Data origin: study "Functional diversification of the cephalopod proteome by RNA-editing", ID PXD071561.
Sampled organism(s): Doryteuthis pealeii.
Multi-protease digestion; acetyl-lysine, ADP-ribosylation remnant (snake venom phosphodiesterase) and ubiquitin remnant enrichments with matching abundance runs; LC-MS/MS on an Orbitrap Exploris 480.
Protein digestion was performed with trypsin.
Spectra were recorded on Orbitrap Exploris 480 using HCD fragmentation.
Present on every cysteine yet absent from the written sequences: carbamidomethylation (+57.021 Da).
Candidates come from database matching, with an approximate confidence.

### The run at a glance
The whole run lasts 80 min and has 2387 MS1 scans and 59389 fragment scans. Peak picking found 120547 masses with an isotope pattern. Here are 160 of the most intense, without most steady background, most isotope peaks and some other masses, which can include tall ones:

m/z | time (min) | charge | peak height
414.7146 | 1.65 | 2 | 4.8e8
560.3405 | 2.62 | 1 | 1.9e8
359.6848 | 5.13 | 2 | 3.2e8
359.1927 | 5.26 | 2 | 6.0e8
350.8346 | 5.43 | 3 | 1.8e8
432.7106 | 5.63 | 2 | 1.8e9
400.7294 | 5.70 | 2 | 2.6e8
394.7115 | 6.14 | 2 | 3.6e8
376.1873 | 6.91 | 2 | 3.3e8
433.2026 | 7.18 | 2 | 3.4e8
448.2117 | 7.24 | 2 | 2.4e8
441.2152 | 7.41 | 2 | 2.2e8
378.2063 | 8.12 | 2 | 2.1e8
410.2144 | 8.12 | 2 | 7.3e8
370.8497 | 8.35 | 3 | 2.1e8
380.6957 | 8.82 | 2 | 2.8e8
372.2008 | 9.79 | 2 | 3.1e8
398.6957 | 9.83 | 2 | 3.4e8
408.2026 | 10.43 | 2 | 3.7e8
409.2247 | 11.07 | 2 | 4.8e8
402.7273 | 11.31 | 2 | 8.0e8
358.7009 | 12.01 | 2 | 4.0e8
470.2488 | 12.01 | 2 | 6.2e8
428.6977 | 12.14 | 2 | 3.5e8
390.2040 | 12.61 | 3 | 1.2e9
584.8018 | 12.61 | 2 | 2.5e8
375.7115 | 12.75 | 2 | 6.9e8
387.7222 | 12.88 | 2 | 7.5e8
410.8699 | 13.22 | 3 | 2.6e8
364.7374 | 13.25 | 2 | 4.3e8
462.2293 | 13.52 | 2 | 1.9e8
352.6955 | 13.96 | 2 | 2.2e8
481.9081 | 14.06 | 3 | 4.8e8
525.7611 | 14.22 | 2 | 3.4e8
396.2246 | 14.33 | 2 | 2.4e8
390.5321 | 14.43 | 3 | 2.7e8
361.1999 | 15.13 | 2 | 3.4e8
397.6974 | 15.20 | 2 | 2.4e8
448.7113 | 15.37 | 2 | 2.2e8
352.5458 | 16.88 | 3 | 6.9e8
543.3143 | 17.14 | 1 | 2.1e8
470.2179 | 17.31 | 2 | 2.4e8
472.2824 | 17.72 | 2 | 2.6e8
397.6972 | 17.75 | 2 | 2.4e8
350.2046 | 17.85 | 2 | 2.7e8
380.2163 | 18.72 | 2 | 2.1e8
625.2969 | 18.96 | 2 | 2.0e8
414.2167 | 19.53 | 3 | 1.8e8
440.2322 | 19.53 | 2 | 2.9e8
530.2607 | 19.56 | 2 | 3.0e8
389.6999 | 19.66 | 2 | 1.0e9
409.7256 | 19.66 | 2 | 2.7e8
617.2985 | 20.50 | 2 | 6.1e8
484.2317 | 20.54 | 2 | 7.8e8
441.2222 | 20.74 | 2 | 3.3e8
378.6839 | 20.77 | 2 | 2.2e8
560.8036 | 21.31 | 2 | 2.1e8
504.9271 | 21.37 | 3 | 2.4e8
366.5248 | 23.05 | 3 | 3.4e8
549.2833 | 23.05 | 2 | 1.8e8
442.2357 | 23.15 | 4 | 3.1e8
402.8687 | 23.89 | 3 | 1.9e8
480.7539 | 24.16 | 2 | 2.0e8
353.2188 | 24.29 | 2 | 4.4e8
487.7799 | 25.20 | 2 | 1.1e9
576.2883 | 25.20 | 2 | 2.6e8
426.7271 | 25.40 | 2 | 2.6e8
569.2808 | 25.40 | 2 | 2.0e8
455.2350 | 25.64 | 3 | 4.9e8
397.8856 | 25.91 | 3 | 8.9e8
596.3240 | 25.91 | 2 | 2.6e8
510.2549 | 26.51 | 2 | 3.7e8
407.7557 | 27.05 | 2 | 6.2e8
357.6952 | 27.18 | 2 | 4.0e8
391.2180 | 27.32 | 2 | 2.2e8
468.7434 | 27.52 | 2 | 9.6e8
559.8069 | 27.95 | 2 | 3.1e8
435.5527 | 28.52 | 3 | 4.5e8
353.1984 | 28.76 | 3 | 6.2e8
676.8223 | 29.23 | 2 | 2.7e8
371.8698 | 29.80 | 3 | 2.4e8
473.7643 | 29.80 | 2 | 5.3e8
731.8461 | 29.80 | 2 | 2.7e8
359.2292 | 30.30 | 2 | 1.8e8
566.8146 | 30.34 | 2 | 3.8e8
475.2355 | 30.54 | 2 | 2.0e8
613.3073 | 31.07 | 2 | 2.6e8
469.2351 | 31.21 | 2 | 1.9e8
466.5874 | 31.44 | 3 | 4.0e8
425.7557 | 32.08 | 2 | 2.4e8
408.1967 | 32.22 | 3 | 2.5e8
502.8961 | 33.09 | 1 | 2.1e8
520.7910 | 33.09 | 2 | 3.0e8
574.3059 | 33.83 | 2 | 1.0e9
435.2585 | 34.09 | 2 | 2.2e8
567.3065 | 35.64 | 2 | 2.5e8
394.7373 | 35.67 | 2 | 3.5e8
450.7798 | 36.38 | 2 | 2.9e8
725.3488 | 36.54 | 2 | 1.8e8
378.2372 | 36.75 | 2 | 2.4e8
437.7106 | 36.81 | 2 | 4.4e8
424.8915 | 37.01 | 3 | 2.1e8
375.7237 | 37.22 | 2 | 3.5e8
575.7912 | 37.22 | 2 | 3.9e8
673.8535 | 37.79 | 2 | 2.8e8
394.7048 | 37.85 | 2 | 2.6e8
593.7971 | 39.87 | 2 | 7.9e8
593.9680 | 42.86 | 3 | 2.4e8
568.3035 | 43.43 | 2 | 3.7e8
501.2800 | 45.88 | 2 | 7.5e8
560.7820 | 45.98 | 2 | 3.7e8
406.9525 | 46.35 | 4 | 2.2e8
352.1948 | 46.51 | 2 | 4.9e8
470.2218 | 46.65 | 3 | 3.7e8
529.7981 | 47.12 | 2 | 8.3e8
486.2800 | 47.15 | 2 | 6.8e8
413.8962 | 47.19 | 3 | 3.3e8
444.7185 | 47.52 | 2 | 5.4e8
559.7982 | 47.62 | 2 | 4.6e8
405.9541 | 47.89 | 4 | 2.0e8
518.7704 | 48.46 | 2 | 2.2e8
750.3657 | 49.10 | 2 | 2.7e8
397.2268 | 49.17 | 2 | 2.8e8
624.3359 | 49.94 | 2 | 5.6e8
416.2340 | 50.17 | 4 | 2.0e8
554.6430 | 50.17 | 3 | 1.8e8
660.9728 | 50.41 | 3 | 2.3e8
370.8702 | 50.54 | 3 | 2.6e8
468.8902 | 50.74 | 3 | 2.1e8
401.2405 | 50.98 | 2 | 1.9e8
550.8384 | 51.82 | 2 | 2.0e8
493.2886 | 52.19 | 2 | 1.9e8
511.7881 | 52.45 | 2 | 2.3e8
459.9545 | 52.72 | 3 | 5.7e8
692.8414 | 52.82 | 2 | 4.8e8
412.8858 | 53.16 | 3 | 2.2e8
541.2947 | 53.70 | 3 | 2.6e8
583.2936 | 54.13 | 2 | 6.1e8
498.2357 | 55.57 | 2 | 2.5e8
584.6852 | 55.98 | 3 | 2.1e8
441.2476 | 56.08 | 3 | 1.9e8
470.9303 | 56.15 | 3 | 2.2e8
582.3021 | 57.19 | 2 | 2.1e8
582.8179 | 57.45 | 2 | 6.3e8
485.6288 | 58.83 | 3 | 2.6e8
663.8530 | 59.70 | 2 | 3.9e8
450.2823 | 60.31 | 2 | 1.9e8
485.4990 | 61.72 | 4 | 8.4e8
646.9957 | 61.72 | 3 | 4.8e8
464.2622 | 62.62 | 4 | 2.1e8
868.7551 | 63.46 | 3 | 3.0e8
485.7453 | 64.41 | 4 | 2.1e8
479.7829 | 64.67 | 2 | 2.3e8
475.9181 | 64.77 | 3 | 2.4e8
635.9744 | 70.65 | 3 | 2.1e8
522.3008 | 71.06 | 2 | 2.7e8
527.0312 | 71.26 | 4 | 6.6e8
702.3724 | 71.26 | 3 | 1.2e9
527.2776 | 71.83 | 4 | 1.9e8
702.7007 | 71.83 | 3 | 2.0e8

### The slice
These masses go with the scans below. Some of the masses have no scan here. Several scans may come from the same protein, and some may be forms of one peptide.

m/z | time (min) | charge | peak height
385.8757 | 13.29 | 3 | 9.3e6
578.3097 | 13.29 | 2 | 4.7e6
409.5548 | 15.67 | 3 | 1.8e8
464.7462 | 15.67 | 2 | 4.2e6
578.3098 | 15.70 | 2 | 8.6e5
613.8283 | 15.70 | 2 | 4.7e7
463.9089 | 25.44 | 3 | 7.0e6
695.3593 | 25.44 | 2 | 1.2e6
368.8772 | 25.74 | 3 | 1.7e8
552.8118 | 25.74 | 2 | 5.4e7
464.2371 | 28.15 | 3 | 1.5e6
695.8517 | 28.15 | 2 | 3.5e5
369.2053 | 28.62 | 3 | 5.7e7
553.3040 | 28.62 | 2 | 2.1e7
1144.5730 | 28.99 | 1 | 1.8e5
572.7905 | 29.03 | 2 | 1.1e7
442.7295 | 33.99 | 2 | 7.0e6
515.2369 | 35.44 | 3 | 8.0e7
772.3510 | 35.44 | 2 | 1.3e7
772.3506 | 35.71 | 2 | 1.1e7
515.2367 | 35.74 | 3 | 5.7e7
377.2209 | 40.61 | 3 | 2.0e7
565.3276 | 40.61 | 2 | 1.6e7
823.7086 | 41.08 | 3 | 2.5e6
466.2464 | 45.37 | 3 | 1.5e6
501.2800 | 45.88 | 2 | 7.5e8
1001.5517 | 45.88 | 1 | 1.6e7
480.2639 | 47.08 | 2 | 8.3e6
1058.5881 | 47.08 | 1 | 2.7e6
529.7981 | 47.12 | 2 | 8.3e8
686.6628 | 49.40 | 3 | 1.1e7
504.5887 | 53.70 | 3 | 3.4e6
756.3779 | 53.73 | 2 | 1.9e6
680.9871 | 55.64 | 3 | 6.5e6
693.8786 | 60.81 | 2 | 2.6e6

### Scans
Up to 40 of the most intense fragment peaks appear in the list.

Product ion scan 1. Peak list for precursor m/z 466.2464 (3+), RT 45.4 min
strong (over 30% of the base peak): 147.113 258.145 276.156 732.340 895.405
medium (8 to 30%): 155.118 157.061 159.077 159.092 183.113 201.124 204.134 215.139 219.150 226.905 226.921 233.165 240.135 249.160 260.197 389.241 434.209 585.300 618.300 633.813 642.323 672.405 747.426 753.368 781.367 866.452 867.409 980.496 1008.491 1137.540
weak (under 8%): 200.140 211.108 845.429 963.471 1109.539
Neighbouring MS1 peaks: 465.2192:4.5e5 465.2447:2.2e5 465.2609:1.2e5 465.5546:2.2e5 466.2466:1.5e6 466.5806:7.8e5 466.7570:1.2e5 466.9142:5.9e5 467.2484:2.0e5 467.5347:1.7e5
Ion assignments:
ion	m/z
y1+	147.11
y2+	276.16
y3+	389.24
y9++	585.30
y10++	642.32
b7+	845.43
b8+	1008.49
y2-H2O+	258.15
y10-NH3++	633.81
b2-NH3+	211.11
a2+	200.14
a8+	980.50
Call: LNERFANYIEK [99%]
From: 70 kDa neurofilament protein (Q01241, Doryteuthis pealeii)

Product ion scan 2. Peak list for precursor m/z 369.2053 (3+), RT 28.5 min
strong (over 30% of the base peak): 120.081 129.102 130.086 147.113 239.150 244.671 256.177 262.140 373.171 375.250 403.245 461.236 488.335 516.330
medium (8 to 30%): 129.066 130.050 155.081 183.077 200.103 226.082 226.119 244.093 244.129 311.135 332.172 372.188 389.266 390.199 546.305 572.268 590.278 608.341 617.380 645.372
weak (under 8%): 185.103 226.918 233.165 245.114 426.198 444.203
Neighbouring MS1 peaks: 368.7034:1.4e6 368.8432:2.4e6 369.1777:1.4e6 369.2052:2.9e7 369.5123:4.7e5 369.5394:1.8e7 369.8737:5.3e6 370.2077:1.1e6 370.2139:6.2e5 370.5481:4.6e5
Ion assignments:
ion	m/z
y1+	147.11
y2+	262.14
y3+	390.20
y4+	461.24
y5+	590.28
b2+	256.18
b3+	403.25
b4+	516.33
b5+	645.37
y1-H2O+	129.10
y1-NH3+	130.09
y2-H2O+	244.13
y2-NH3+	245.11
y3-H2O+	372.19
y3-NH3+	373.17
y5-H2O+	572.27
b2-NH3+	239.15
b2-NH3++	120.08
a3+	375.25
a4+	488.34
a5+	617.38
internal-AQ	200.10
internal-QN(deam)	244.09
internal-RFLE	546.31
Call: VRFLEAQN(deam)K [99%]
From: 70 kDa neurofilament protein (Q01241, Doryteuthis pealeii)

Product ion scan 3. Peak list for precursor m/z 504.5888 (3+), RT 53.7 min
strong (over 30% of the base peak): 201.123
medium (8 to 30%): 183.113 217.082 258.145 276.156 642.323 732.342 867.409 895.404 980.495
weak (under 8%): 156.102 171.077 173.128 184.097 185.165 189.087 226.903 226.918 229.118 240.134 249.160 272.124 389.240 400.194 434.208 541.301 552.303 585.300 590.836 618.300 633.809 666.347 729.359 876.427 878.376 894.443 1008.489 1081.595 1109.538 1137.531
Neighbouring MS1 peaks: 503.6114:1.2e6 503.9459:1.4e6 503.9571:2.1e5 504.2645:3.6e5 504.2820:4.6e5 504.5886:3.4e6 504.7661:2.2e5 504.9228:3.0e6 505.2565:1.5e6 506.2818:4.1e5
Against scan 1, this peptide measures about 115.03 Da heavier. Recurring here: scan 1's y2+, y3+, y9++ and y10++.
Ion assignments:
ion	m/z
y2+	276.16
y3+	389.24
y4+	552.30
y5+	666.35
y9++	585.30
y10++	642.32
b2+	229.12
y2-H2O+	258.15
y10-NH3++	633.81
a2+	201.12
internal-NER	400.19
Call: DLNERFANYIEK [99%]
From: 70 kDa neurofilament protein (Q01241, Doryteuthis pealeii)

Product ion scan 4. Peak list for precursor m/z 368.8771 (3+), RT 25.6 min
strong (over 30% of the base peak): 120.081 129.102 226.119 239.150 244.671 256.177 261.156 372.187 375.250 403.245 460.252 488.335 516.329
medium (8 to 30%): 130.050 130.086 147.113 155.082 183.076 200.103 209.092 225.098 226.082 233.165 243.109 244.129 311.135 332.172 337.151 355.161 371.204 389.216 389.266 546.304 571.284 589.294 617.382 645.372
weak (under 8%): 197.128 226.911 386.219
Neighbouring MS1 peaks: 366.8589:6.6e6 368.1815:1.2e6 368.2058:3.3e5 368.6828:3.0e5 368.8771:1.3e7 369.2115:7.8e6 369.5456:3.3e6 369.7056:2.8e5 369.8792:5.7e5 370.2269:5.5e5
Against scan 2, the neutral mass is about 0.98 Da lighter. The peaks in common include that scan's b2+, b3+, b4+, b5+ and y1+. Moved by the same mass: that scan's y2+ to 261.16, y3+ to 389.22, y4+ to 460.25, y5+ to 589.29.
Ion assignments:
ion	m/z
y1+	147.11
y2+	261.16
y3+	389.22
y4+	460.25
y5+	589.29
b2+	256.18
b3+	403.25
b4+	516.33
b5+	645.37
y1-H2O+	129.10
y1-NH3+	130.09
y2-NH3+	244.13
y3-H2O+	371.20
y3-NH3+	372.19
y5-H2O+	571.28
b2-NH3+	239.15
b2-NH3++	120.08
b3-NH3+	386.22
a3+	375.25
a4+	488.34
internal-AQ	200.10
internal-QN	243.11
internal-RFLE	546.30
Call: VRFLEAQNK [99%]
From: 70 kDa neurofilament protein (Q01241, Doryteuthis pealeii)

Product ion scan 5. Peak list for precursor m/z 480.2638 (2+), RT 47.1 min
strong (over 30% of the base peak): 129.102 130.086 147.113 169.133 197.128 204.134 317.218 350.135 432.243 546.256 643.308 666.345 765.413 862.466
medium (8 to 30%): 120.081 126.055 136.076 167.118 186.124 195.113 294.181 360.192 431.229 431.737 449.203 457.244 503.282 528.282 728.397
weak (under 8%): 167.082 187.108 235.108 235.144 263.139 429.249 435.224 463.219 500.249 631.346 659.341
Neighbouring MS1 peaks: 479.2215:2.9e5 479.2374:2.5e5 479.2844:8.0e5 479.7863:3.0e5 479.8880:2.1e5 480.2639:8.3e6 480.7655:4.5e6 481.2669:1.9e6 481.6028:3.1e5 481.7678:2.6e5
Ion assignments:
ion	m/z
y1+	147.11
y2+	204.13
y3+	317.22
y4+	432.24
y5+	503.28
y6+	666.35
y7+	765.41
y8+	862.47
y8++	431.74
b2+	195.11
b3+	294.18
b4+	457.24
b5+	528.28
b6+	643.31
y1-H2O+	129.10
y1-NH3+	130.09
y2-H2O+	186.12
y2-NH3+	187.11
a2+	167.12
a4+	429.25
internal-PV-CO	169.13
internal-PV	197.13
internal-YA	235.11
internal-VY-CO	235.14
internal-VY	263.14
internal-YAD	350.14
internal-PVY	360.19
internal-PVYA	431.23
internal-VYAD	449.20
internal-YADL	463.22
internal-PVYAD	546.26
internal-PVYADL	659.34
imm(Y)	136.08
Call: PPVYADLGK [99%]
From: Voltage-dependent anion-selective channel protein (P82945, Doryteuthis pealeii)

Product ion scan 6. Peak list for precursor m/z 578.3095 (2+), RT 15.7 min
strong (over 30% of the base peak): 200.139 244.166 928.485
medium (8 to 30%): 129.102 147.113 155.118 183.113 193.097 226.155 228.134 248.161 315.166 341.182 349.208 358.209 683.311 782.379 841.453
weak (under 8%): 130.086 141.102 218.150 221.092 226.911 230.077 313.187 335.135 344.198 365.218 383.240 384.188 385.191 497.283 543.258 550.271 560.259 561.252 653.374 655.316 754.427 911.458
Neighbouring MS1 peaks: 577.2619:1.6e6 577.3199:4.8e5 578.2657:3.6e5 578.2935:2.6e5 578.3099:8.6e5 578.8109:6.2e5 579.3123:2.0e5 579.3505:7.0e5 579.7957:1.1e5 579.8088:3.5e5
Ion assignments:
ion	m/z
y1+	147.11
y3+	383.24
y4+	497.28
y6+	653.37
y7+	754.43
y8+	841.45
y9+	928.49
b2+	228.13
b3+	315.17
y1-H2O+	129.10
y1-NH3+	130.09
y9-NH3+	911.46
b4-H2O+	384.19
a2+	200.14
Call: NISSTGVNHVK [99%]
From: 70 kDa neurofilament protein (Q01241, Doryteuthis pealeii)

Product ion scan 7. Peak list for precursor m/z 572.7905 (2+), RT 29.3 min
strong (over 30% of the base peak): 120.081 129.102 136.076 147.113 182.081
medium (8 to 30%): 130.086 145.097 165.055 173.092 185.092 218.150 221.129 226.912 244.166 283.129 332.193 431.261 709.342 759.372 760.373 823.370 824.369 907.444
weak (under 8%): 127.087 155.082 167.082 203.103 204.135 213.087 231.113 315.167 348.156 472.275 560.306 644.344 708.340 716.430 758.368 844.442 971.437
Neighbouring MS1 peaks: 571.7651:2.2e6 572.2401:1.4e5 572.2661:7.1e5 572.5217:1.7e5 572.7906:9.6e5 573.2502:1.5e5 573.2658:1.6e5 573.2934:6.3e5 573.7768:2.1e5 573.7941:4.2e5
Ion assignments:
ion	m/z
y1+	182.08
y2+	283.13
b4+	472.28
b8-H2O+	844.44
imm(Y)	136.08
Call: KTEISTTTTY [85%]
From: 70 kDa neurofilament protein (Q01241, Doryteuthis pealeii)

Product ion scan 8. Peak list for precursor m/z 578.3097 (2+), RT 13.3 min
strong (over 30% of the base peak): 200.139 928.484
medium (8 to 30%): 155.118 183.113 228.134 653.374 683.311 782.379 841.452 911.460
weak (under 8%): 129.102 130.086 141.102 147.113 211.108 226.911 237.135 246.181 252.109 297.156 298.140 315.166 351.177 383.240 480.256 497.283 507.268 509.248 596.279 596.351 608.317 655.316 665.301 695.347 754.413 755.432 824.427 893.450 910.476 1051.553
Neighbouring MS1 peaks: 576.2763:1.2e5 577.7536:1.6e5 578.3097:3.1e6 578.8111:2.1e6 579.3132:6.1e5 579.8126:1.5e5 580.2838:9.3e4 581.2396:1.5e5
The same precursor as scan 6, but 2 min earlier. The peaks in common include scan 6's b3+, y1+, y3+, y4+, y6+, y7+, y8+ and y9+.
Ion assignments:
ion	m/z
y1+	147.11
y2+	246.18
y3+	383.24
y4+	497.28
y5+	596.35
y6+	653.37
y7+	754.41
y8+	841.45
y9+	928.48
b2+	228.13
b3+	315.17
y1-H2O+	129.10
y1-NH3+	130.09
y4-NH3+	480.26
y8-NH3+	824.43
y9-H2O+	910.48
y9-NH3+	911.46
b2-NH3+	211.11
b3-H2O+	297.16
b3-NH3+	298.14
a2+	200.14
internal-HV	237.14
internal-NH	252.11
internal-VNH	351.18
Call: NISSTGVNHVK [99%]
From: 70 kDa neurofilament protein (Q01241, Doryteuthis pealeii)

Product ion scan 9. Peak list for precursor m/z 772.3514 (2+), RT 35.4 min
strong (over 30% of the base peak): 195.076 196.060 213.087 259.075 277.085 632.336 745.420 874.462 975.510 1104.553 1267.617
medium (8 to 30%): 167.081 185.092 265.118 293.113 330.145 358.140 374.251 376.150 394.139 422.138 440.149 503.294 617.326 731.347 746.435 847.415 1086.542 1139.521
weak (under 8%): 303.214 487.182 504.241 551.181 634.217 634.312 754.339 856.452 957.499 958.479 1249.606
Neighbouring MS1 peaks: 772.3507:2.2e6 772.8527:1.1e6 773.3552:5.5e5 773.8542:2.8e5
Ion assignments:
ion	m/z
y2+	303.21
y3+	374.25
y4+	503.29
y5+	632.34
y6+	745.42
y7+	874.46
y8+	975.51
y9+	1104.55
y10+	1267.62
y10++	634.31
b2+	277.09
b3+	440.15
y7-H2O+	856.45
y8-H2O+	957.50
y8-NH3+	958.48
y9-H2O+	1086.54
y10-H2O+	1249.61
b2-CH4SO+	213.09
b2-H2O+	259.08
b3-CH4SO+	376.15
b3-H2O+	422.14
b4-H2O+	551.18
internal-YE-CO	265.12
internal-YE	293.11
Call: EM(ox)YETELEEARK [99%]
From: 70 kDa neurofilament protein (Q01241, Doryteuthis pealeii)

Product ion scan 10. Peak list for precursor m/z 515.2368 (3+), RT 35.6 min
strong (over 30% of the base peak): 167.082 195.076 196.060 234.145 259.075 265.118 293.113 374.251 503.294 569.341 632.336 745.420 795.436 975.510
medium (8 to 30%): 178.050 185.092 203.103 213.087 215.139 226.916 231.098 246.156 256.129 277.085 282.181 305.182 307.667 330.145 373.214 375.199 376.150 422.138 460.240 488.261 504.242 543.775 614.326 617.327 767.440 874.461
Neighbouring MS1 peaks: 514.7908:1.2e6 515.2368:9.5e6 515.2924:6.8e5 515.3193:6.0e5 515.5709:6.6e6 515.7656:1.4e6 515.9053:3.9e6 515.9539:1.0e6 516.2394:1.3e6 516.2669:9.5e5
The same neutral mass as scan 9, at another charge and at about the same time. Shared peaks include scan 9's b2+, y3+, y4+, y5+, y6+, y7+ and y8+.
Ion assignments:
ion	m/z
y3+	374.25
y4+	503.29
y5+	632.34
y6+	745.42
y6++	373.21
y7+	874.46
y8+	975.51
y8++	488.26
b2+	277.09
y5-H2O+	614.33
y5-H2O++	307.67
y9-H2O++	543.78
b2-CH4SO+	213.09
b2-H2O+	259.08
b3-CH4SO+	376.15
b3-H2O+	422.14
internal-ET-CO	203.10
internal-ET	231.10
internal-YE-CO	265.12
internal-YE	293.11
Call: EM(ox)YETELEEARK [99%]
From: 70 kDa neurofilament protein (Q01241, Doryteuthis pealeii)

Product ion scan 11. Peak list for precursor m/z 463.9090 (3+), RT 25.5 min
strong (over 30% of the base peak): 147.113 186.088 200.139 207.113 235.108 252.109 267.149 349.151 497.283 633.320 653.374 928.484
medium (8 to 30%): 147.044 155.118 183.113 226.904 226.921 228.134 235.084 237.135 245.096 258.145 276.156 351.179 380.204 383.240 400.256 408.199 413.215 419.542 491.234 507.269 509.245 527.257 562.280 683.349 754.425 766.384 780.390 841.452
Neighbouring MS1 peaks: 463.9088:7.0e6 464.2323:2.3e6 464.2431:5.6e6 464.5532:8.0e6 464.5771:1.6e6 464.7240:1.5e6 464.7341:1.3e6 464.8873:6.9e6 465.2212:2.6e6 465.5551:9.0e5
Relative to scan 8, the neutral mass is about 234.10 Da heavier. Recurring here: scan 8's y1+, y3+, y4+, y6+, y7+, y8+ and y9+.
Ion assignments:
ion	m/z
y1+	147.11
y3+	383.24
y4+	497.28
y6+	653.37
y7+	754.43
y8+	841.45
y9+	928.48
b2+	235.11
b3+	349.15
a2+	207.11
internal-TGV	258.15
internal-VNH	351.18
internal-GVNH	408.20
Call: YANISSTGVNHVK [99%]
From: 70 kDa neurofilament protein (Q01241, Doryteuthis pealeii)

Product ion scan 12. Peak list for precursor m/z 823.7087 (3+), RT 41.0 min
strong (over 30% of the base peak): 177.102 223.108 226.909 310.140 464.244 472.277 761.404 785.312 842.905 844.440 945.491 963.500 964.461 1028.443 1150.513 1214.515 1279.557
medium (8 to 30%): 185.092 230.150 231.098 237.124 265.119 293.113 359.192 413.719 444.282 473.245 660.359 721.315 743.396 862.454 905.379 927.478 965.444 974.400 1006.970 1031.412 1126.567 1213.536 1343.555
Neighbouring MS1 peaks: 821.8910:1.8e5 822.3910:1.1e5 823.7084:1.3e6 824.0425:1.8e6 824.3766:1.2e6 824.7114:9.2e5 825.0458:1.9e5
Ion assignments:
ion	m/z
y2+	223.11
y3+	310.14
y8+	785.31
y10+	1028.44
y12+	1214.52
y13+	1343.56
y17++	905.38
b2+	230.15
b3+	359.19
b4+	472.28
b6+	660.36
b7+	761.40
b8+	862.45
b9+	963.50
b10+	1126.57
b15++	842.91
b19++	1006.97
y8-CH4SO+	721.32
y12-CH4SO+	1150.51
y13-CH4SO+	1279.56
b7-H2O+	743.40
b8-H2O+	844.44
b9-H2O+	945.49
b9-H2O++	473.25
a4+	444.28
internal-PS	185.09
internal-TE	231.10
internal-TY-CO	237.12
internal-TY	265.12
internal-YE	293.11
Call: KTEISTTTTYEGESRPSSGM(ox)SGF [98%]
From: 70 kDa neurofilament protein (Q01241, Doryteuthis pealeii)

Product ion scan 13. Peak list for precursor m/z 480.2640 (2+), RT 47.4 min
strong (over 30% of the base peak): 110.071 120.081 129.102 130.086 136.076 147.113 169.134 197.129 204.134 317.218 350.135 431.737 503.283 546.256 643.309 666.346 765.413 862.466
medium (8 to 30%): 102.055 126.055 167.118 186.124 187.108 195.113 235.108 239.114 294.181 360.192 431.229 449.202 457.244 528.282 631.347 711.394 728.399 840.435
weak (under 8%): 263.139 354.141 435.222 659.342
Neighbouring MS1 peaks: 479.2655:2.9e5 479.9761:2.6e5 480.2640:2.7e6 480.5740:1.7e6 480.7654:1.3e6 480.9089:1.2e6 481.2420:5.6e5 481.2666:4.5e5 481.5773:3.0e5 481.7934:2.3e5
Same precursor as scan 5 and at about the same time. Recurring here: scan 5's y1+, y2+, y3+, y5+, y6+, y7+, y8+ and y8++.
Ion assignments:
ion	m/z
y1+	147.11
y2+	204.13
y3+	317.22
y5+	503.28
y6+	666.35
y7+	765.41
y8+	862.47
y8++	431.74
b2+	195.11
b3+	294.18
b4+	457.24
b5+	528.28
b6+	643.31
y1-H2O+	129.10
y1-NH3+	130.09
y2-H2O+	186.12
y2-NH3+	187.11
a2+	167.12
internal-PV-CO	169.13
internal-PV	197.13
internal-YA	235.11
internal-VY	263.14
internal-YAD	350.14
internal-PVY	360.19
internal-PVYA	431.23
internal-VYAD	449.20
internal-PVYAD	546.26
internal-PVYADL	659.34
imm(Y)	136.08
Call: PPVYADLGK [99%]
From: Voltage-dependent anion-selective channel protein (P82945, Doryteuthis pealeii)

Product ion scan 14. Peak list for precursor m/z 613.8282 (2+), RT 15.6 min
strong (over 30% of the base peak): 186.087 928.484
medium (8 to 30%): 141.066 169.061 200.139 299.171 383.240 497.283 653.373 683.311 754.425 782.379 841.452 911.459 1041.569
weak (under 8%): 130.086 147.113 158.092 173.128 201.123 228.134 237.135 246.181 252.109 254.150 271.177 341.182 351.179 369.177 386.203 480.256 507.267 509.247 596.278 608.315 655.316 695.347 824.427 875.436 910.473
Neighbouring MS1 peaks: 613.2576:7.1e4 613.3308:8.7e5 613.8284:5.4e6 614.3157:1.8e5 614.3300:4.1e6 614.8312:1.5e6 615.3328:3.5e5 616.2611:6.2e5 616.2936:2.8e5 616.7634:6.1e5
Against scan 8, the neutral mass is about 71.04 Da heavier. Shared peaks include that scan's y1+, y2+, y3+, y4+, y6+, y7+, y8+ and y9+. Shifted by that mass: scan 8's b2+ to 299.17 (b3+ here), b3+ to 386.20 (b4+ here).
Ion assignments:
ion	m/z
y1+	147.11
y2+	246.18
y3+	383.24
y4+	497.28
y6+	653.37
y7+	754.43
y8+	841.45
y9+	928.48
y10+	1041.57
b2+	186.09
b3+	299.17
b4+	386.20
y1-NH3+	130.09
y4-NH3+	480.26
y8-NH3+	824.43
y9-H2O+	910.47
y9-NH3+	911.46
b2-NH3+	169.06
b4-NH3+	369.18
a2+	158.09
a3+	271.18
internal-IS-CO	173.13
internal-NI-CO	200.14
internal-IS	201.12
internal-NI	228.13
internal-HV	237.14
internal-NH	252.11
internal-VNH	351.18
Call: ANISSTGVNHVK [99%]
From: 70 kDa neurofilament protein (Q01241, Doryteuthis pealeii)

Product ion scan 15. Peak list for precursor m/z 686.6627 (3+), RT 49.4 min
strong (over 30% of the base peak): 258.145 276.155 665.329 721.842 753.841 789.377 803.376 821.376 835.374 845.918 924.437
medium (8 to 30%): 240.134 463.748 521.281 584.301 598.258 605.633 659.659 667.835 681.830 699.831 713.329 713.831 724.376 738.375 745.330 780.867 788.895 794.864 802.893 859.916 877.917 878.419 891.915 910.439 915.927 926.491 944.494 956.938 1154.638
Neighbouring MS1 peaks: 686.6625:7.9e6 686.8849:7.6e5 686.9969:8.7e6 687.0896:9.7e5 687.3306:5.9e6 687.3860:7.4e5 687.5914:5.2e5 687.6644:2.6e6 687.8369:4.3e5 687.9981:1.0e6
Ion assignments:
ion	m/z
y2+	276.16
y14+++	605.63
b12++	753.84
b13++	835.37
b14++	891.92
y2-H2O+	258.15
y15-NH3++	956.94
b5-CH4SO+	598.26
b12-NH3++	745.33
precursor-CH4SO+++	665.33
Call: QDM(ox)RDLNERFANYIEK [60%]
From: 70 kDa neurofilament protein (Q01241, Doryteuthis pealeii), if the peptide is right

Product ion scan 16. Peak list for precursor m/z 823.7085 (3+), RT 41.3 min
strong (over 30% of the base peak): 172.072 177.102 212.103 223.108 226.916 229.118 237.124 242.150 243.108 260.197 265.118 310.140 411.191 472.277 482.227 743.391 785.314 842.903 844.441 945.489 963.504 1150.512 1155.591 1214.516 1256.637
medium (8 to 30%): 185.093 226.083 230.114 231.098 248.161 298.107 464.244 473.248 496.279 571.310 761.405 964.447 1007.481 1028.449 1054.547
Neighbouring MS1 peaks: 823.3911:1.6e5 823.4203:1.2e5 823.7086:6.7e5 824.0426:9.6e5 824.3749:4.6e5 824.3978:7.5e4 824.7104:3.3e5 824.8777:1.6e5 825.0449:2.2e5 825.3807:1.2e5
Same precursor as scan 12 and at about the same time. Shared peaks include scan 12's b7+, b9+, b15++, y2+, y3+, y8+, y10+ and y12+.
Ion assignments:
ion	m/z
y2+	223.11
y3+	310.14
y8+	785.31
y10+	1028.45
y12+	1214.52
b4+	472.28
b7+	761.41
b9+	963.50
b15++	842.90
y10-CH4SO+	964.45
y12-CH4SO+	1150.51
b7-H2O+	743.39
b8-H2O+	844.44
b9-H2O+	945.49
b9-H2O++	473.25
Call: KTEISTTTTYEGESRPSSGM(ox)SGF [85%]; alternatively KTEISTTTTYEGESRP(ox)SSGMSGF [5%]
From: 70 kDa neurofilament protein (Q01241, Doryteuthis pealeii)

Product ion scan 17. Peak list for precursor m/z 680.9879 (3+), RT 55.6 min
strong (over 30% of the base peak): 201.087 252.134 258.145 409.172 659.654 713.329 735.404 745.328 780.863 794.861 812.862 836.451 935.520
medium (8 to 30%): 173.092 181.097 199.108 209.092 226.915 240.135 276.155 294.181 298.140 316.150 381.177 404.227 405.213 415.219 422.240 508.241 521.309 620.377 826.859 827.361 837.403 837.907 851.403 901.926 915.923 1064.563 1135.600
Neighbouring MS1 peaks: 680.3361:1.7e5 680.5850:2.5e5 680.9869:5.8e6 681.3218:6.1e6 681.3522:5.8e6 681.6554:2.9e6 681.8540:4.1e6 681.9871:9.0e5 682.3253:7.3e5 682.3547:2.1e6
Ion assignments:
ion	m/z
y2+	276.16
b12++	745.33
b13++	826.86
y2-H2O+	258.15
precursor-CH4SO+++	659.65
b13++ isotope	827.36
Call: (pyro)-QDM(ox)RDLNERFANYIEK [60%]
From: 70 kDa neurofilament protein (Q01241, Doryteuthis pealeii), if the peptide is right

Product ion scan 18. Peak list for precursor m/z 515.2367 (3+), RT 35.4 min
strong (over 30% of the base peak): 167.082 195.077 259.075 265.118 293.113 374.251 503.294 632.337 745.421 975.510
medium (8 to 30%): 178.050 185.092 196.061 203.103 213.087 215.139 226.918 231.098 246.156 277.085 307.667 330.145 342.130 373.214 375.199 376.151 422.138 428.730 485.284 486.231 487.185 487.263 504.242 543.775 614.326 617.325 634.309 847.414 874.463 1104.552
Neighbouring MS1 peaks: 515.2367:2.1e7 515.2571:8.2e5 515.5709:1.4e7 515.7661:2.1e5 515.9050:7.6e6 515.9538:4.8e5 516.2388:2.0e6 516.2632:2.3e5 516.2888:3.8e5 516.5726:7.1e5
The same neutral mass as scan 9, at another charge and at about the same time. The peaks in common include that scan's y3+, y4+, y5+, y6+, y7+, y8+, y9+ and y10++.
Ion assignments:
ion	m/z
y3+	374.25
y4+	503.29
y5+	632.34
y6+	745.42
y6++	373.21
y7+	874.46
y8+	975.51
y9+	1104.55
y10++	634.31
b2+	277.09
y4-H2O+	485.28
y5-H2O+	614.33
y5-H2O++	307.67
y7-H2O++	428.73
y9-H2O++	543.78
b2-CH4SO+	213.09
b2-H2O+	259.08
b3-CH4SO+	376.15
b3-H2O+	422.14
internal-ET-CO	203.10
internal-ET	231.10
internal-YE-CO	265.12
internal-YE	293.11
internal-EEAR	486.23
Call: EM(ox)YETELEEARK [99%]
From: 70 kDa neurofilament protein (Q01241, Doryteuthis pealeii)

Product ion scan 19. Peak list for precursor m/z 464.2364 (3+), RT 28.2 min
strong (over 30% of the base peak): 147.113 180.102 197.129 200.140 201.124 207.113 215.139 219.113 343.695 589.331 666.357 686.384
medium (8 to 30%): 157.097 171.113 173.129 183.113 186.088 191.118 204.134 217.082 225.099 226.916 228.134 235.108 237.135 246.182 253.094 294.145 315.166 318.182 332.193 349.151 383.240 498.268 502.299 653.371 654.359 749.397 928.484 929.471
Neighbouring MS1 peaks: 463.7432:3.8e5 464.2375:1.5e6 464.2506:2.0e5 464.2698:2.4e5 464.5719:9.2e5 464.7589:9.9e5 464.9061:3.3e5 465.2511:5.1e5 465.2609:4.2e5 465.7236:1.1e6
Compared with scan 11, the neutral mass is about 0.98 Da heavier. Shared peaks include scan 11's b2+, b3+, y1+ and y3+. Shifted by that mass: that scan's y4+ to 498.27, y6+ to 654.36, y9+ to 929.47.
Ion assignments:
ion	m/z
y1+	147.11
y2+	246.18
y3+	383.24
y4+	498.27
y6+	654.36
y9+	929.47
b2+	235.11
b3+	349.15
a2+	207.11
internal-NIS	315.17
Call: YANISSTGVN(deam)HVK [99%]
From: 70 kDa neurofilament protein (Q01241, Doryteuthis pealeii)

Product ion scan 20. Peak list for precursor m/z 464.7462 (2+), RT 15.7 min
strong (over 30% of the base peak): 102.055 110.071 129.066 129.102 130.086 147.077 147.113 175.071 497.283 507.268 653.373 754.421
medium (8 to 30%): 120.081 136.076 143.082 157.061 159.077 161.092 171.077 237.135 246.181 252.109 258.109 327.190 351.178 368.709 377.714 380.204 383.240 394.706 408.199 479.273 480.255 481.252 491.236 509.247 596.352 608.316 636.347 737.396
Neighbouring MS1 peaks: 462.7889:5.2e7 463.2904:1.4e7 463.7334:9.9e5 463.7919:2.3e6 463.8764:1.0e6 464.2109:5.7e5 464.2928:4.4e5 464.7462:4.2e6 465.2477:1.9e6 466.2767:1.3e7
Compared with scan 6, this peptide measures about 227.13 Da lighter. The peaks in common include that scan's y1+, y3+, y4+, y6+ and y7+.
Ion assignments:
ion	m/z
y1+	147.11
y2+	246.18
y3+	383.24
y4+	497.28
y5+	596.35
y6+	653.37
y6++	327.19
y7+	754.42
y7++	377.71
b2+	175.07
y1-H2O+	129.10
y1-NH3+	130.09
y4-H2O+	479.27
y4-NH3+	480.26
y6-NH3+	636.35
y7-NH3+	737.40
y7-H2O++	368.71
b2-H2O+	157.06
b3-H2O+	258.11
a2+	147.08
internal-TG	159.08
internal-HV	237.14
internal-NH	252.11
internal-VNH	351.18
internal-GVNH	408.20
imm(H)	110.07
Call: SSTGVNHVK [99%]
From: 70 kDa neurofilament protein (Q01241, Doryteuthis pealeii)

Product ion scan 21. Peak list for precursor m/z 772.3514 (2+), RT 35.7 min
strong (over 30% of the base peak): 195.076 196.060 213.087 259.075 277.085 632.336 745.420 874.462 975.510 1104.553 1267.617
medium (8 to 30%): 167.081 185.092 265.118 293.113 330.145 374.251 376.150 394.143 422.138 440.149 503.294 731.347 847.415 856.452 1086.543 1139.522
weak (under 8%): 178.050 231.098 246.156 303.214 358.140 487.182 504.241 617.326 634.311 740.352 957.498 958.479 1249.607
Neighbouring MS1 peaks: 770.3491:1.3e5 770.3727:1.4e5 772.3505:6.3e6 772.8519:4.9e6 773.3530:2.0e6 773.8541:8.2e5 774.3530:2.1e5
The same precursor as scan 9 and at about the same time. The peaks in common include scan 9's y4+, y5+, y6+, y7+, y8+, y9+, y10+ and y10++.
Ion assignments:
ion	m/z
y2+	303.21
y3+	374.25
y4+	503.29
y5+	632.34
y6+	745.42
y7+	874.46
y8+	975.51
y9+	1104.55
y10+	1267.62
y10++	634.31
b2+	277.09
b3+	440.15
y7-H2O+	856.45
y8-H2O+	957.50
y8-NH3+	958.48
y9-H2O+	1086.54
y10-H2O+	1249.61
b2-CH4SO+	213.09
b2-H2O+	259.08
b3-CH4SO+	376.15
b3-H2O+	422.14
precursor-CH4SO++	740.35
internal-ET	231.10
internal-YE-CO	265.12
internal-YE	293.11
Call: EM(ox)YETELEEARK [99%]
From: 70 kDa neurofilament protein (Q01241, Doryteuthis pealeii)

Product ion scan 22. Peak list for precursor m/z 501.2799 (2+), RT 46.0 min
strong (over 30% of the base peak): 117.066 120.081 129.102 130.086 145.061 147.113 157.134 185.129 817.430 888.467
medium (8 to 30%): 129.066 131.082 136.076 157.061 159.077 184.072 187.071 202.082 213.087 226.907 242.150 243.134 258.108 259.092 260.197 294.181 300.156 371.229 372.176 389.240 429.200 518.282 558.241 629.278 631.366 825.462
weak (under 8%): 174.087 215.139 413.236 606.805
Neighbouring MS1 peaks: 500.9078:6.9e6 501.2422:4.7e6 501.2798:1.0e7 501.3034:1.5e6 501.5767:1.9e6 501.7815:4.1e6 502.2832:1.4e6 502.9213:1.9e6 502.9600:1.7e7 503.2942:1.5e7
Ion assignments:
ion	m/z
y1+	147.11
y2+	260.20
y3+	389.24
y4+	518.28
y5+	631.37
y7+	817.43
y8+	888.47
b2+	185.13
b3+	242.15
y1-H2O+	129.10
y1-NH3+	130.09
y3-H2O+	371.23
a2+	157.13
internal-AG	129.07
internal-GE-CO	159.08
internal-GE	187.07
internal-EL-CO	215.14
internal-EL	243.13
internal-AGE	258.11
internal-EE	259.09
internal-GEL	300.16
internal-ELE	372.18
internal-GELE	429.20
Call: LAGELEELK [99%]
From: 70 kDa neurofilament protein (Q01241, Doryteuthis pealeii)

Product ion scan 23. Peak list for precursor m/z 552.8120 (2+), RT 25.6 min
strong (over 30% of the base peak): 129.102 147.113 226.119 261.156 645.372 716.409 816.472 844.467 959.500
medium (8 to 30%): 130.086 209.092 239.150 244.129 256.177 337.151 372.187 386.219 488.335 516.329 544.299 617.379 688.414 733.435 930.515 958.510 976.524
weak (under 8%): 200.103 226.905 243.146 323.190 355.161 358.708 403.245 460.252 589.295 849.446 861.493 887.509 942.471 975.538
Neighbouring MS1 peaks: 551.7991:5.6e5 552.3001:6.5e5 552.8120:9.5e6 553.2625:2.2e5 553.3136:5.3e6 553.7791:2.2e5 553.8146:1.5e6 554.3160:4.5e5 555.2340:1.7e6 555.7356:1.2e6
Same neutral mass as scan 4, at another charge and at about the same time. The peaks in common include that scan's b2+, b3+, b4+, b5+, y1+, y2+, y4+ and y5+.
Ion assignments:
ion	m/z
y1+	147.11
y2+	261.16
y4+	460.25
y5+	589.30
y7+	849.45
b2+	256.18
b3+	403.25
b4+	516.33
b5+	645.37
b5++	323.19
b6+	716.41
b6++	358.71
b7+	844.47
b8+	958.51
y1-H2O+	129.10
y1-NH3+	130.09
y2-H2O+	243.15
y2-NH3+	244.13
y3-NH3+	372.19
b2-NH3+	239.15
b3-NH3+	386.22
a4+	488.34
a5+	617.38
a6+	688.41
a7+	816.47
a8+	930.52
precursor-NH3++	544.30
internal-AQ	200.10
Call: VRFLEAQNK [99%]
From: 70 kDa neurofilament protein (Q01241, Doryteuthis pealeii)

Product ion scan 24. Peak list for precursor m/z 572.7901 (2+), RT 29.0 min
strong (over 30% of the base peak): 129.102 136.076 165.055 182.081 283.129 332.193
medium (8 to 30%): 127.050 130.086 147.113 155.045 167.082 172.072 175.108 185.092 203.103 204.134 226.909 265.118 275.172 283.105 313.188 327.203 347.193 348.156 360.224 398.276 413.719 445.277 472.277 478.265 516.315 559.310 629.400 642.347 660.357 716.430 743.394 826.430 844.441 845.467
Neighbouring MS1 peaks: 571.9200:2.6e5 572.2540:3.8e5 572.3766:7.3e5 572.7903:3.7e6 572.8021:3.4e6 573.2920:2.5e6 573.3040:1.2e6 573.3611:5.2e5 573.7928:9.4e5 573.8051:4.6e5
The same precursor as scan 7 and at about the same time. Shared peaks include scan 7's b4+, y1+ and y2+.
Ion assignments:
ion	m/z
y1+	182.08
y2+	283.13
b4+	472.28
b5+	559.31
b6+	660.36
y2-H2O+	265.12
b6-H2O+	642.35
b7-H2O+	743.39
b8-H2O+	844.44
imm(Y)	136.08
Call: KTEISTTTTY [99%]
From: 70 kDa neurofilament protein (Q01241, Doryteuthis pealeii)

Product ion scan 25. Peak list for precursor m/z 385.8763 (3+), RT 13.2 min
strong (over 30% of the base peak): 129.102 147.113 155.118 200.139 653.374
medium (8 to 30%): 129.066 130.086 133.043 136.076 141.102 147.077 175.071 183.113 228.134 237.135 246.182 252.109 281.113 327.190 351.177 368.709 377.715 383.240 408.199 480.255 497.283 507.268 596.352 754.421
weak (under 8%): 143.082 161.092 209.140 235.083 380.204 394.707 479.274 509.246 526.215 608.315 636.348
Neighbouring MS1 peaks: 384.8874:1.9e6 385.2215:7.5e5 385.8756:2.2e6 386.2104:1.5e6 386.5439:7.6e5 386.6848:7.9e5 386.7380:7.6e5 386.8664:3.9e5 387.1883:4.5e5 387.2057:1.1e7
Same neutral mass as scan 8, in a different charge state and at about the same time. The peaks in common include that scan's b2+, y1+, y2+, y3+, y4+, y5+, y6+ and y7+.
Ion assignments:
ion	m/z
y1+	147.11
y2+	246.18
y3+	383.24
y4+	497.28
y5+	596.35
y6+	653.37
y6++	327.19
y7+	754.42
y7++	377.72
b2+	228.13
y1-H2O+	129.10
y1-NH3+	130.09
y4-H2O+	479.27
y4-NH3+	480.26
y6-NH3+	636.35
y7-H2O++	368.71
a2+	200.14
precursor-NH3+++	380.20
internal-SS-CO	147.08
internal-SS	175.07
internal-HV-CO	209.14
internal-HV	237.14
internal-NH	252.11
internal-VNH	351.18
internal-GVNH	408.20
Call: NISSTGVNHVK [99%]
From: 70 kDa neurofilament protein (Q01241, Doryteuthis pealeii)

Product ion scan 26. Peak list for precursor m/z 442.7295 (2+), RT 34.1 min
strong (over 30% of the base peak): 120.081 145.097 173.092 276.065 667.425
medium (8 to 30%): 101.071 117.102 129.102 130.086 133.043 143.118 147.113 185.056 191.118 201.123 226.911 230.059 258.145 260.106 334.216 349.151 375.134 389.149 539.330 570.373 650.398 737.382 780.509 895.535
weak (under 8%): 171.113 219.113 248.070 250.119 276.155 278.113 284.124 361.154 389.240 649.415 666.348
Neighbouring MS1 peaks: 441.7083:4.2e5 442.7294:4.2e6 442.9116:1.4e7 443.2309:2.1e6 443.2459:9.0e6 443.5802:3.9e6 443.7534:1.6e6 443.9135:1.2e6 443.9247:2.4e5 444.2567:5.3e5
Compared with scan 1, this peptide measures about 512.27 Da lighter. The peaks in common include scan 1's y1+, y2+ and y3+.
Ion assignments:
ion	m/z
y1+	147.11
y2+	276.16
y3+	389.24
y5+	666.35
y6+	737.38
b2+	219.11
y1-H2O+	129.10
y1-NH3+	130.09
y2-H2O+	258.15
a2+	191.12
internal-ANY	349.15
imm(F)	120.08
Call: FANYIEK [85%]
From: 70 kDa neurofilament protein (Q01241, Doryteuthis pealeii)
Probably co-isolated: TAVCDIPPRGLK (3+), giving b2+ 173.09, y5+ 570.37, y6+ 667.43, y7+ 780.51, y8+ 895.54

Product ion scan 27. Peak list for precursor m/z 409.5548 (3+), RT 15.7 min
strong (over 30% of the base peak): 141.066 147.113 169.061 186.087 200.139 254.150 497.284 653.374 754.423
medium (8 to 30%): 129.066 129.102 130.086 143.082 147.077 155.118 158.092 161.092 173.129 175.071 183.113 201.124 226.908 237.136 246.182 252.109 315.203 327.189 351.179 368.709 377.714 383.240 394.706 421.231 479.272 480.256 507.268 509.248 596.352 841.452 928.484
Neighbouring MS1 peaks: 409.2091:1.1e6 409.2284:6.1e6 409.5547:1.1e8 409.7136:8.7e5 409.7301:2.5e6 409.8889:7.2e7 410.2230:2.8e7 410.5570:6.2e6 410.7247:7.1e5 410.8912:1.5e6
The same neutral mass as scan 14, at another charge and at about the same time. The peaks in common include scan 14's y1+, y2+, y3+, y4+, y6+, y7+, y8+ and y9+.
Ion assignments:
ion	m/z
y1+	147.11
y2+	246.18
y3+	383.24
y4+	497.28
y5+	596.35
y6+	653.37
y6++	327.19
y7+	754.42
y7++	377.71
y8+	841.45
y8++	421.23
y9+	928.48
b2+	186.09
y1-H2O+	129.10
y1-NH3+	130.09
y4-H2O+	479.27
y4-NH3+	480.26
y7-H2O++	368.71
b2-NH3+	169.06
a2+	158.09
internal-SS-CO	147.08
internal-IS-CO	173.13
internal-SS	175.07
internal-IS-H2O	183.11
internal-IS	201.12
internal-HV	237.14
internal-NH	252.11
internal-VNH	351.18
Call: ANISSTGVNHVK [99%]
From: 70 kDa neurofilament protein (Q01241, Doryteuthis pealeii)

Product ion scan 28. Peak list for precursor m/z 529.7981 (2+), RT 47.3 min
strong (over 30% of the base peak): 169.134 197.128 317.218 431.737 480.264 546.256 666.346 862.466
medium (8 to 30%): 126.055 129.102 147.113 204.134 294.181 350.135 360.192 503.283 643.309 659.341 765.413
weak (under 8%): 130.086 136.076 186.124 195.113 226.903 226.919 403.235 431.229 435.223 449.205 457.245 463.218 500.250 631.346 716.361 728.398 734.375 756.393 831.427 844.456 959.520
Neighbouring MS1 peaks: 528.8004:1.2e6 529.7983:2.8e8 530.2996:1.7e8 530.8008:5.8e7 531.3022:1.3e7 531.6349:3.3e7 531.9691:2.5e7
Compared with scan 13, this peptide measures about 99.07 Da heavier. Shared peaks include that scan's y1+, y2+, y3+, y5+, y6+, y7+, y8+ and y8++. Shifted by that mass: that scan's b2+ to 294.18 (b3+ here).
Ion assignments:
ion	m/z
y1+	147.11
y2+	204.13
y3+	317.22
y5+	503.28
y6+	666.35
y7+	765.41
y8+	862.47
y8++	431.74
y9+	959.52
y9++	480.26
b2+	197.13
b3+	294.18
y1-H2O+	129.10
y1-NH3+	130.09
y2-H2O+	186.12
y8-H2O+	844.46
a2+	169.13
internal-PP	195.11
internal-YAD	350.14
internal-PVY	360.19
internal-PVYA	431.23
internal-VYAD	449.21
internal-PPVY	457.25
internal-YADL	463.22
internal-PVYAD	546.26
internal-PPVYAD	643.31
internal-PVYADL	659.34
imm(Y)	136.08
Call: VPPVYADLGK [99%]
From: Voltage-dependent anion-selective channel protein (P82945, Doryteuthis pealeii)

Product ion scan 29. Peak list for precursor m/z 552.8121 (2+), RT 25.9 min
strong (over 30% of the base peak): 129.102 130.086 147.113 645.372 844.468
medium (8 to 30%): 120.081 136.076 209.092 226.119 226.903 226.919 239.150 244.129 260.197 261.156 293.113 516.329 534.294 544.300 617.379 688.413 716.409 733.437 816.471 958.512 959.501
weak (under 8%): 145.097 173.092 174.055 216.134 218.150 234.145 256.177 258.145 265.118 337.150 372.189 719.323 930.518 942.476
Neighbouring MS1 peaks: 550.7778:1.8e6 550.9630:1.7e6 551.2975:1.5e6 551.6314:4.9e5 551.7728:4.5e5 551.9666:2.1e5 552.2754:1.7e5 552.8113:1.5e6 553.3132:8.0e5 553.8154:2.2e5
Same neutral mass as scan 4, in a different charge state and at about the same time. Shared peaks include that scan's b2+, b4+, b5+, y1+ and y2+.
Ion assignments:
ion	m/z
y1+	147.11
y2+	261.16
b2+	256.18
b4+	516.33
b5+	645.37
b6+	716.41
b7+	844.47
b8+	958.51
y1-H2O+	129.10
y1-NH3+	130.09
y2-NH3+	244.13
y3-NH3+	372.19
b2-NH3+	239.15
a5+	617.38
a6+	688.41
a7+	816.47
a8+	930.52
precursor-NH3++	544.30
imm(F)	120.08
Call: VRFLEAQNK [99%]
From: 70 kDa neurofilament protein (Q01241, Doryteuthis pealeii)

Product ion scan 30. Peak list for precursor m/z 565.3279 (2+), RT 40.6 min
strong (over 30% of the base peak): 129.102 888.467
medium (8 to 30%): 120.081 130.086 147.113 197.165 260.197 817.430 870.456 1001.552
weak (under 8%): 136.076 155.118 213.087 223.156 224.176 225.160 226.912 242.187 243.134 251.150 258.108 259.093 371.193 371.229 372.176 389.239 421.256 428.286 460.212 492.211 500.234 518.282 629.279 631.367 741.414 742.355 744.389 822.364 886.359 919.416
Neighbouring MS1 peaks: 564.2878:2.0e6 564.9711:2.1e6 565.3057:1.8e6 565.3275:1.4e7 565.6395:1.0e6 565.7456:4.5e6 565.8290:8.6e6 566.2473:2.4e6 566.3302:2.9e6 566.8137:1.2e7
Compared with scan 22, this peptide measures about 128.10 Da heavier. The peaks in common include that scan's y1+, y2+, y3+, y4+, y5+, y7+ and y8+.
Ion assignments:
ion	m/z
y1+	147.11
y2+	260.20
y3+	389.24
y4+	518.28
y5+	631.37
y7+	817.43
y8+	888.47
y9+	1001.55
b2+	242.19
b7+	741.41
b8+	870.46
y1-H2O+	129.10
y1-NH3+	130.09
y3-H2O+	371.23
b2-H2O+	224.18
b2-NH3+	225.16
internal-EL	243.13
internal-AGE	258.11
internal-EE	259.09
internal-LAGE	371.19
internal-ELE	372.18
Call: KLAGELEELK [99%]
From: 70 kDa neurofilament protein (Q01241, Doryteuthis pealeii)

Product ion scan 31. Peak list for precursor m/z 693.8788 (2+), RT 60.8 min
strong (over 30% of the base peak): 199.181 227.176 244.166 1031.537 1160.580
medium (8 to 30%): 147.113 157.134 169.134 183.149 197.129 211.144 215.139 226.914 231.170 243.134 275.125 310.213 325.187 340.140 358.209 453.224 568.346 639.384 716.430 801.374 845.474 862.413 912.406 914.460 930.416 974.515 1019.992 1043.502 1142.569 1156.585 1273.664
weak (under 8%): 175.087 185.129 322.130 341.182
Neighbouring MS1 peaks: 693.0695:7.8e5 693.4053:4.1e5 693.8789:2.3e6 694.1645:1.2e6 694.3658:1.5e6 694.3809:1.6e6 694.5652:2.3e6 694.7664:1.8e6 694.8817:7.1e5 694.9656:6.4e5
Ion assignments:
ion	m/z
y2+	231.17
y6+	716.43
y7+	845.47
y8+	974.52
y9+	1031.54
y10+	1160.58
y11+	1273.66
b2+	227.18
b8+	914.46
b10+	1156.59
y10-H2O+	1142.57
a2+	199.18
internal-LE-CO	215.14
internal-LE	243.13
Call: LLEGEESRIELV [99%]
From: a variant or close relative of 70 kDa neurofilament protein (Q01241, Doryteuthis pealeii)

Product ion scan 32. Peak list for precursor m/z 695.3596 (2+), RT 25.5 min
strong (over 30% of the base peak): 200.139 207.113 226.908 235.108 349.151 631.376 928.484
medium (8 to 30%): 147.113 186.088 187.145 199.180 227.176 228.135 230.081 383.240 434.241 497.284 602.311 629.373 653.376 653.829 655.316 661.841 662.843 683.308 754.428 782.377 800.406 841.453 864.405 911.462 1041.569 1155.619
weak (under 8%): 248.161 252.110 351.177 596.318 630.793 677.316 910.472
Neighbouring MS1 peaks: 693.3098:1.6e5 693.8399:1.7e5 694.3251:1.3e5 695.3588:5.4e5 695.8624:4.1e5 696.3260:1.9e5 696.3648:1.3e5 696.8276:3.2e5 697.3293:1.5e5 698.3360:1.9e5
The same neutral mass as scan 11, in a different charge state and at about the same time. The peaks in common include scan 11's b3+, y1+, y3+, y4+, y6+, y7+, y8+ and y9+.
Ion assignments:
ion	m/z
y1+	147.11
y3+	383.24
y4+	497.28
y6+	653.38
y7+	754.43
y8+	841.45
y9+	928.48
y10+	1041.57
y11+	1155.62
b2+	235.11
b3+	349.15
y9-H2O+	910.47
y9-NH3+	911.46
a2+	207.11
internal-AN	186.09
internal-NI-CO	200.14
internal-NI	228.14
internal-NH	252.11
internal-VNH	351.18
Call: YANISSTGVNHVK [99%]
From: 70 kDa neurofilament protein (Q01241, Doryteuthis pealeii)

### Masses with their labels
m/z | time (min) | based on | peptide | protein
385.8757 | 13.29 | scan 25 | NISSTGVNHVK | 70 kDa neurofilament protein (Q01241)
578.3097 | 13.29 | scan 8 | NISSTGVNHVK | 70 kDa neurofilament protein (Q01241)
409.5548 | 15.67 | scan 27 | ANISSTGVNHVK | 70 kDa neurofilament protein (Q01241)
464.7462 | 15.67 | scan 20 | SSTGVNHVK | 70 kDa neurofilament protein (Q01241)
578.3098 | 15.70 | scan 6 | NISSTGVNHVK | 70 kDa neurofilament protein (Q01241)
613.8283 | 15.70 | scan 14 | ANISSTGVNHVK | 70 kDa neurofilament protein (Q01241)
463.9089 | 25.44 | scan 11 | YANISSTGVNHVK | 70 kDa neurofilament protein (Q01241)
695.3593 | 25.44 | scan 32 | YANISSTGVNHVK | 70 kDa neurofilament protein (Q01241)
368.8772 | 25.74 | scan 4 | VRFLEAQNK | 70 kDa neurofilament protein (Q01241)
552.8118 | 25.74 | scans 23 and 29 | VRFLEAQNK | 70 kDa neurofilament protein (Q01241)
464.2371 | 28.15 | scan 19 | YANISSTGVN(deam)HVK | 70 kDa neurofilament protein (Q01241)
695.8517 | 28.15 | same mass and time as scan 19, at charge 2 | YANISSTGVN(deam)HVK | 70 kDa neurofilament protein (Q01241)
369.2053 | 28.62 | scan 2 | VRFLEAQN(deam)K | 70 kDa neurofilament protein (Q01241)
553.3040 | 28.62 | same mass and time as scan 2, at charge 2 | VRFLEAQN(deam)K | 70 kDa neurofilament protein (Q01241)
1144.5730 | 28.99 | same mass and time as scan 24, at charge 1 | KTEISTTTTY | 70 kDa neurofilament protein (Q01241)
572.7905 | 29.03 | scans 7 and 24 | KTEISTTTTY | 70 kDa neurofilament protein (Q01241)
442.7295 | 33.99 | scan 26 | FANYIEK | 70 kDa neurofilament protein (Q01241)
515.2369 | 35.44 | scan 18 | EM(ox)YETELEEARK | 70 kDa neurofilament protein (Q01241)
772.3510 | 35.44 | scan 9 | EM(ox)YETELEEARK | 70 kDa neurofilament protein (Q01241)
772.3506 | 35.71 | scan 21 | EM(ox)YETELEEARK | 70 kDa neurofilament protein (Q01241)
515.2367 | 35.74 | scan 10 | EM(ox)YETELEEARK | 70 kDa neurofilament protein (Q01241)
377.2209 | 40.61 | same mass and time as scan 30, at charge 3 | KLAGELEELK | 70 kDa neurofilament protein (Q01241)
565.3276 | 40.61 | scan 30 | KLAGELEELK | 70 kDa neurofilament protein (Q01241)
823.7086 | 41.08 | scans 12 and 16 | KTEISTTTTYEGESRPSSGM(ox)SGF | 70 kDa neurofilament protein (Q01241)
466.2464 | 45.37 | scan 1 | LNERFANYIEK | 70 kDa neurofilament protein (Q01241)
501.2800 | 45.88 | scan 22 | LAGELEELK | 70 kDa neurofilament protein (Q01241)
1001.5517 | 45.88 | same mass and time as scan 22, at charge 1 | LAGELEELK | 70 kDa neurofilament protein (Q01241)
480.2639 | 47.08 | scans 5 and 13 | PPVYADLGK | Voltage-dependent anion-selective channel protein (P82945)
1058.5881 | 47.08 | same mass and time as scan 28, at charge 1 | VPPVYADLGK | Voltage-dependent anion-selective channel protein (P82945)
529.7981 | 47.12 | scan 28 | VPPVYADLGK | Voltage-dependent anion-selective channel protein (P82945)
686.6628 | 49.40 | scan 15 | QDM(ox)RDLNERFANYIEK (uncertain) | 70 kDa neurofilament protein (Q01241), if the peptide is right
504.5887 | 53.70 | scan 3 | DLNERFANYIEK | 70 kDa neurofilament protein (Q01241)
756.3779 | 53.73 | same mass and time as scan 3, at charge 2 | DLNERFANYIEK | 70 kDa neurofilament protein (Q01241)
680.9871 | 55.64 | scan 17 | (pyro)-QDM(ox)RDLNERFANYIEK (uncertain) | 70 kDa neurofilament protein (Q01241), if the peptide is right
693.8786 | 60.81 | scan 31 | LLEGEESRIELV | a variant or close relative of 70 kDa neurofilament protein (Q01241)

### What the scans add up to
- Scans 1, 2, 3, 4, 6, 7, 8, 9, 10, 11, 12, 14, 16, 18, 19, 20, 21, 22, 23, 24, 25, 26, 27, 29, 30, 31 and 32: 14 peptides of 70 kDa neurofilament protein (Q01241, Doryteuthis pealeii) or of its close relatives. Scans 15 and 17 may belong here too.
- Scans 5, 13 and 28: 2 peptides of Voltage-dependent anion-selective channel protein (P82945, Doryteuthis pealeii). These scans cover residues 1-10 of its 27 residues.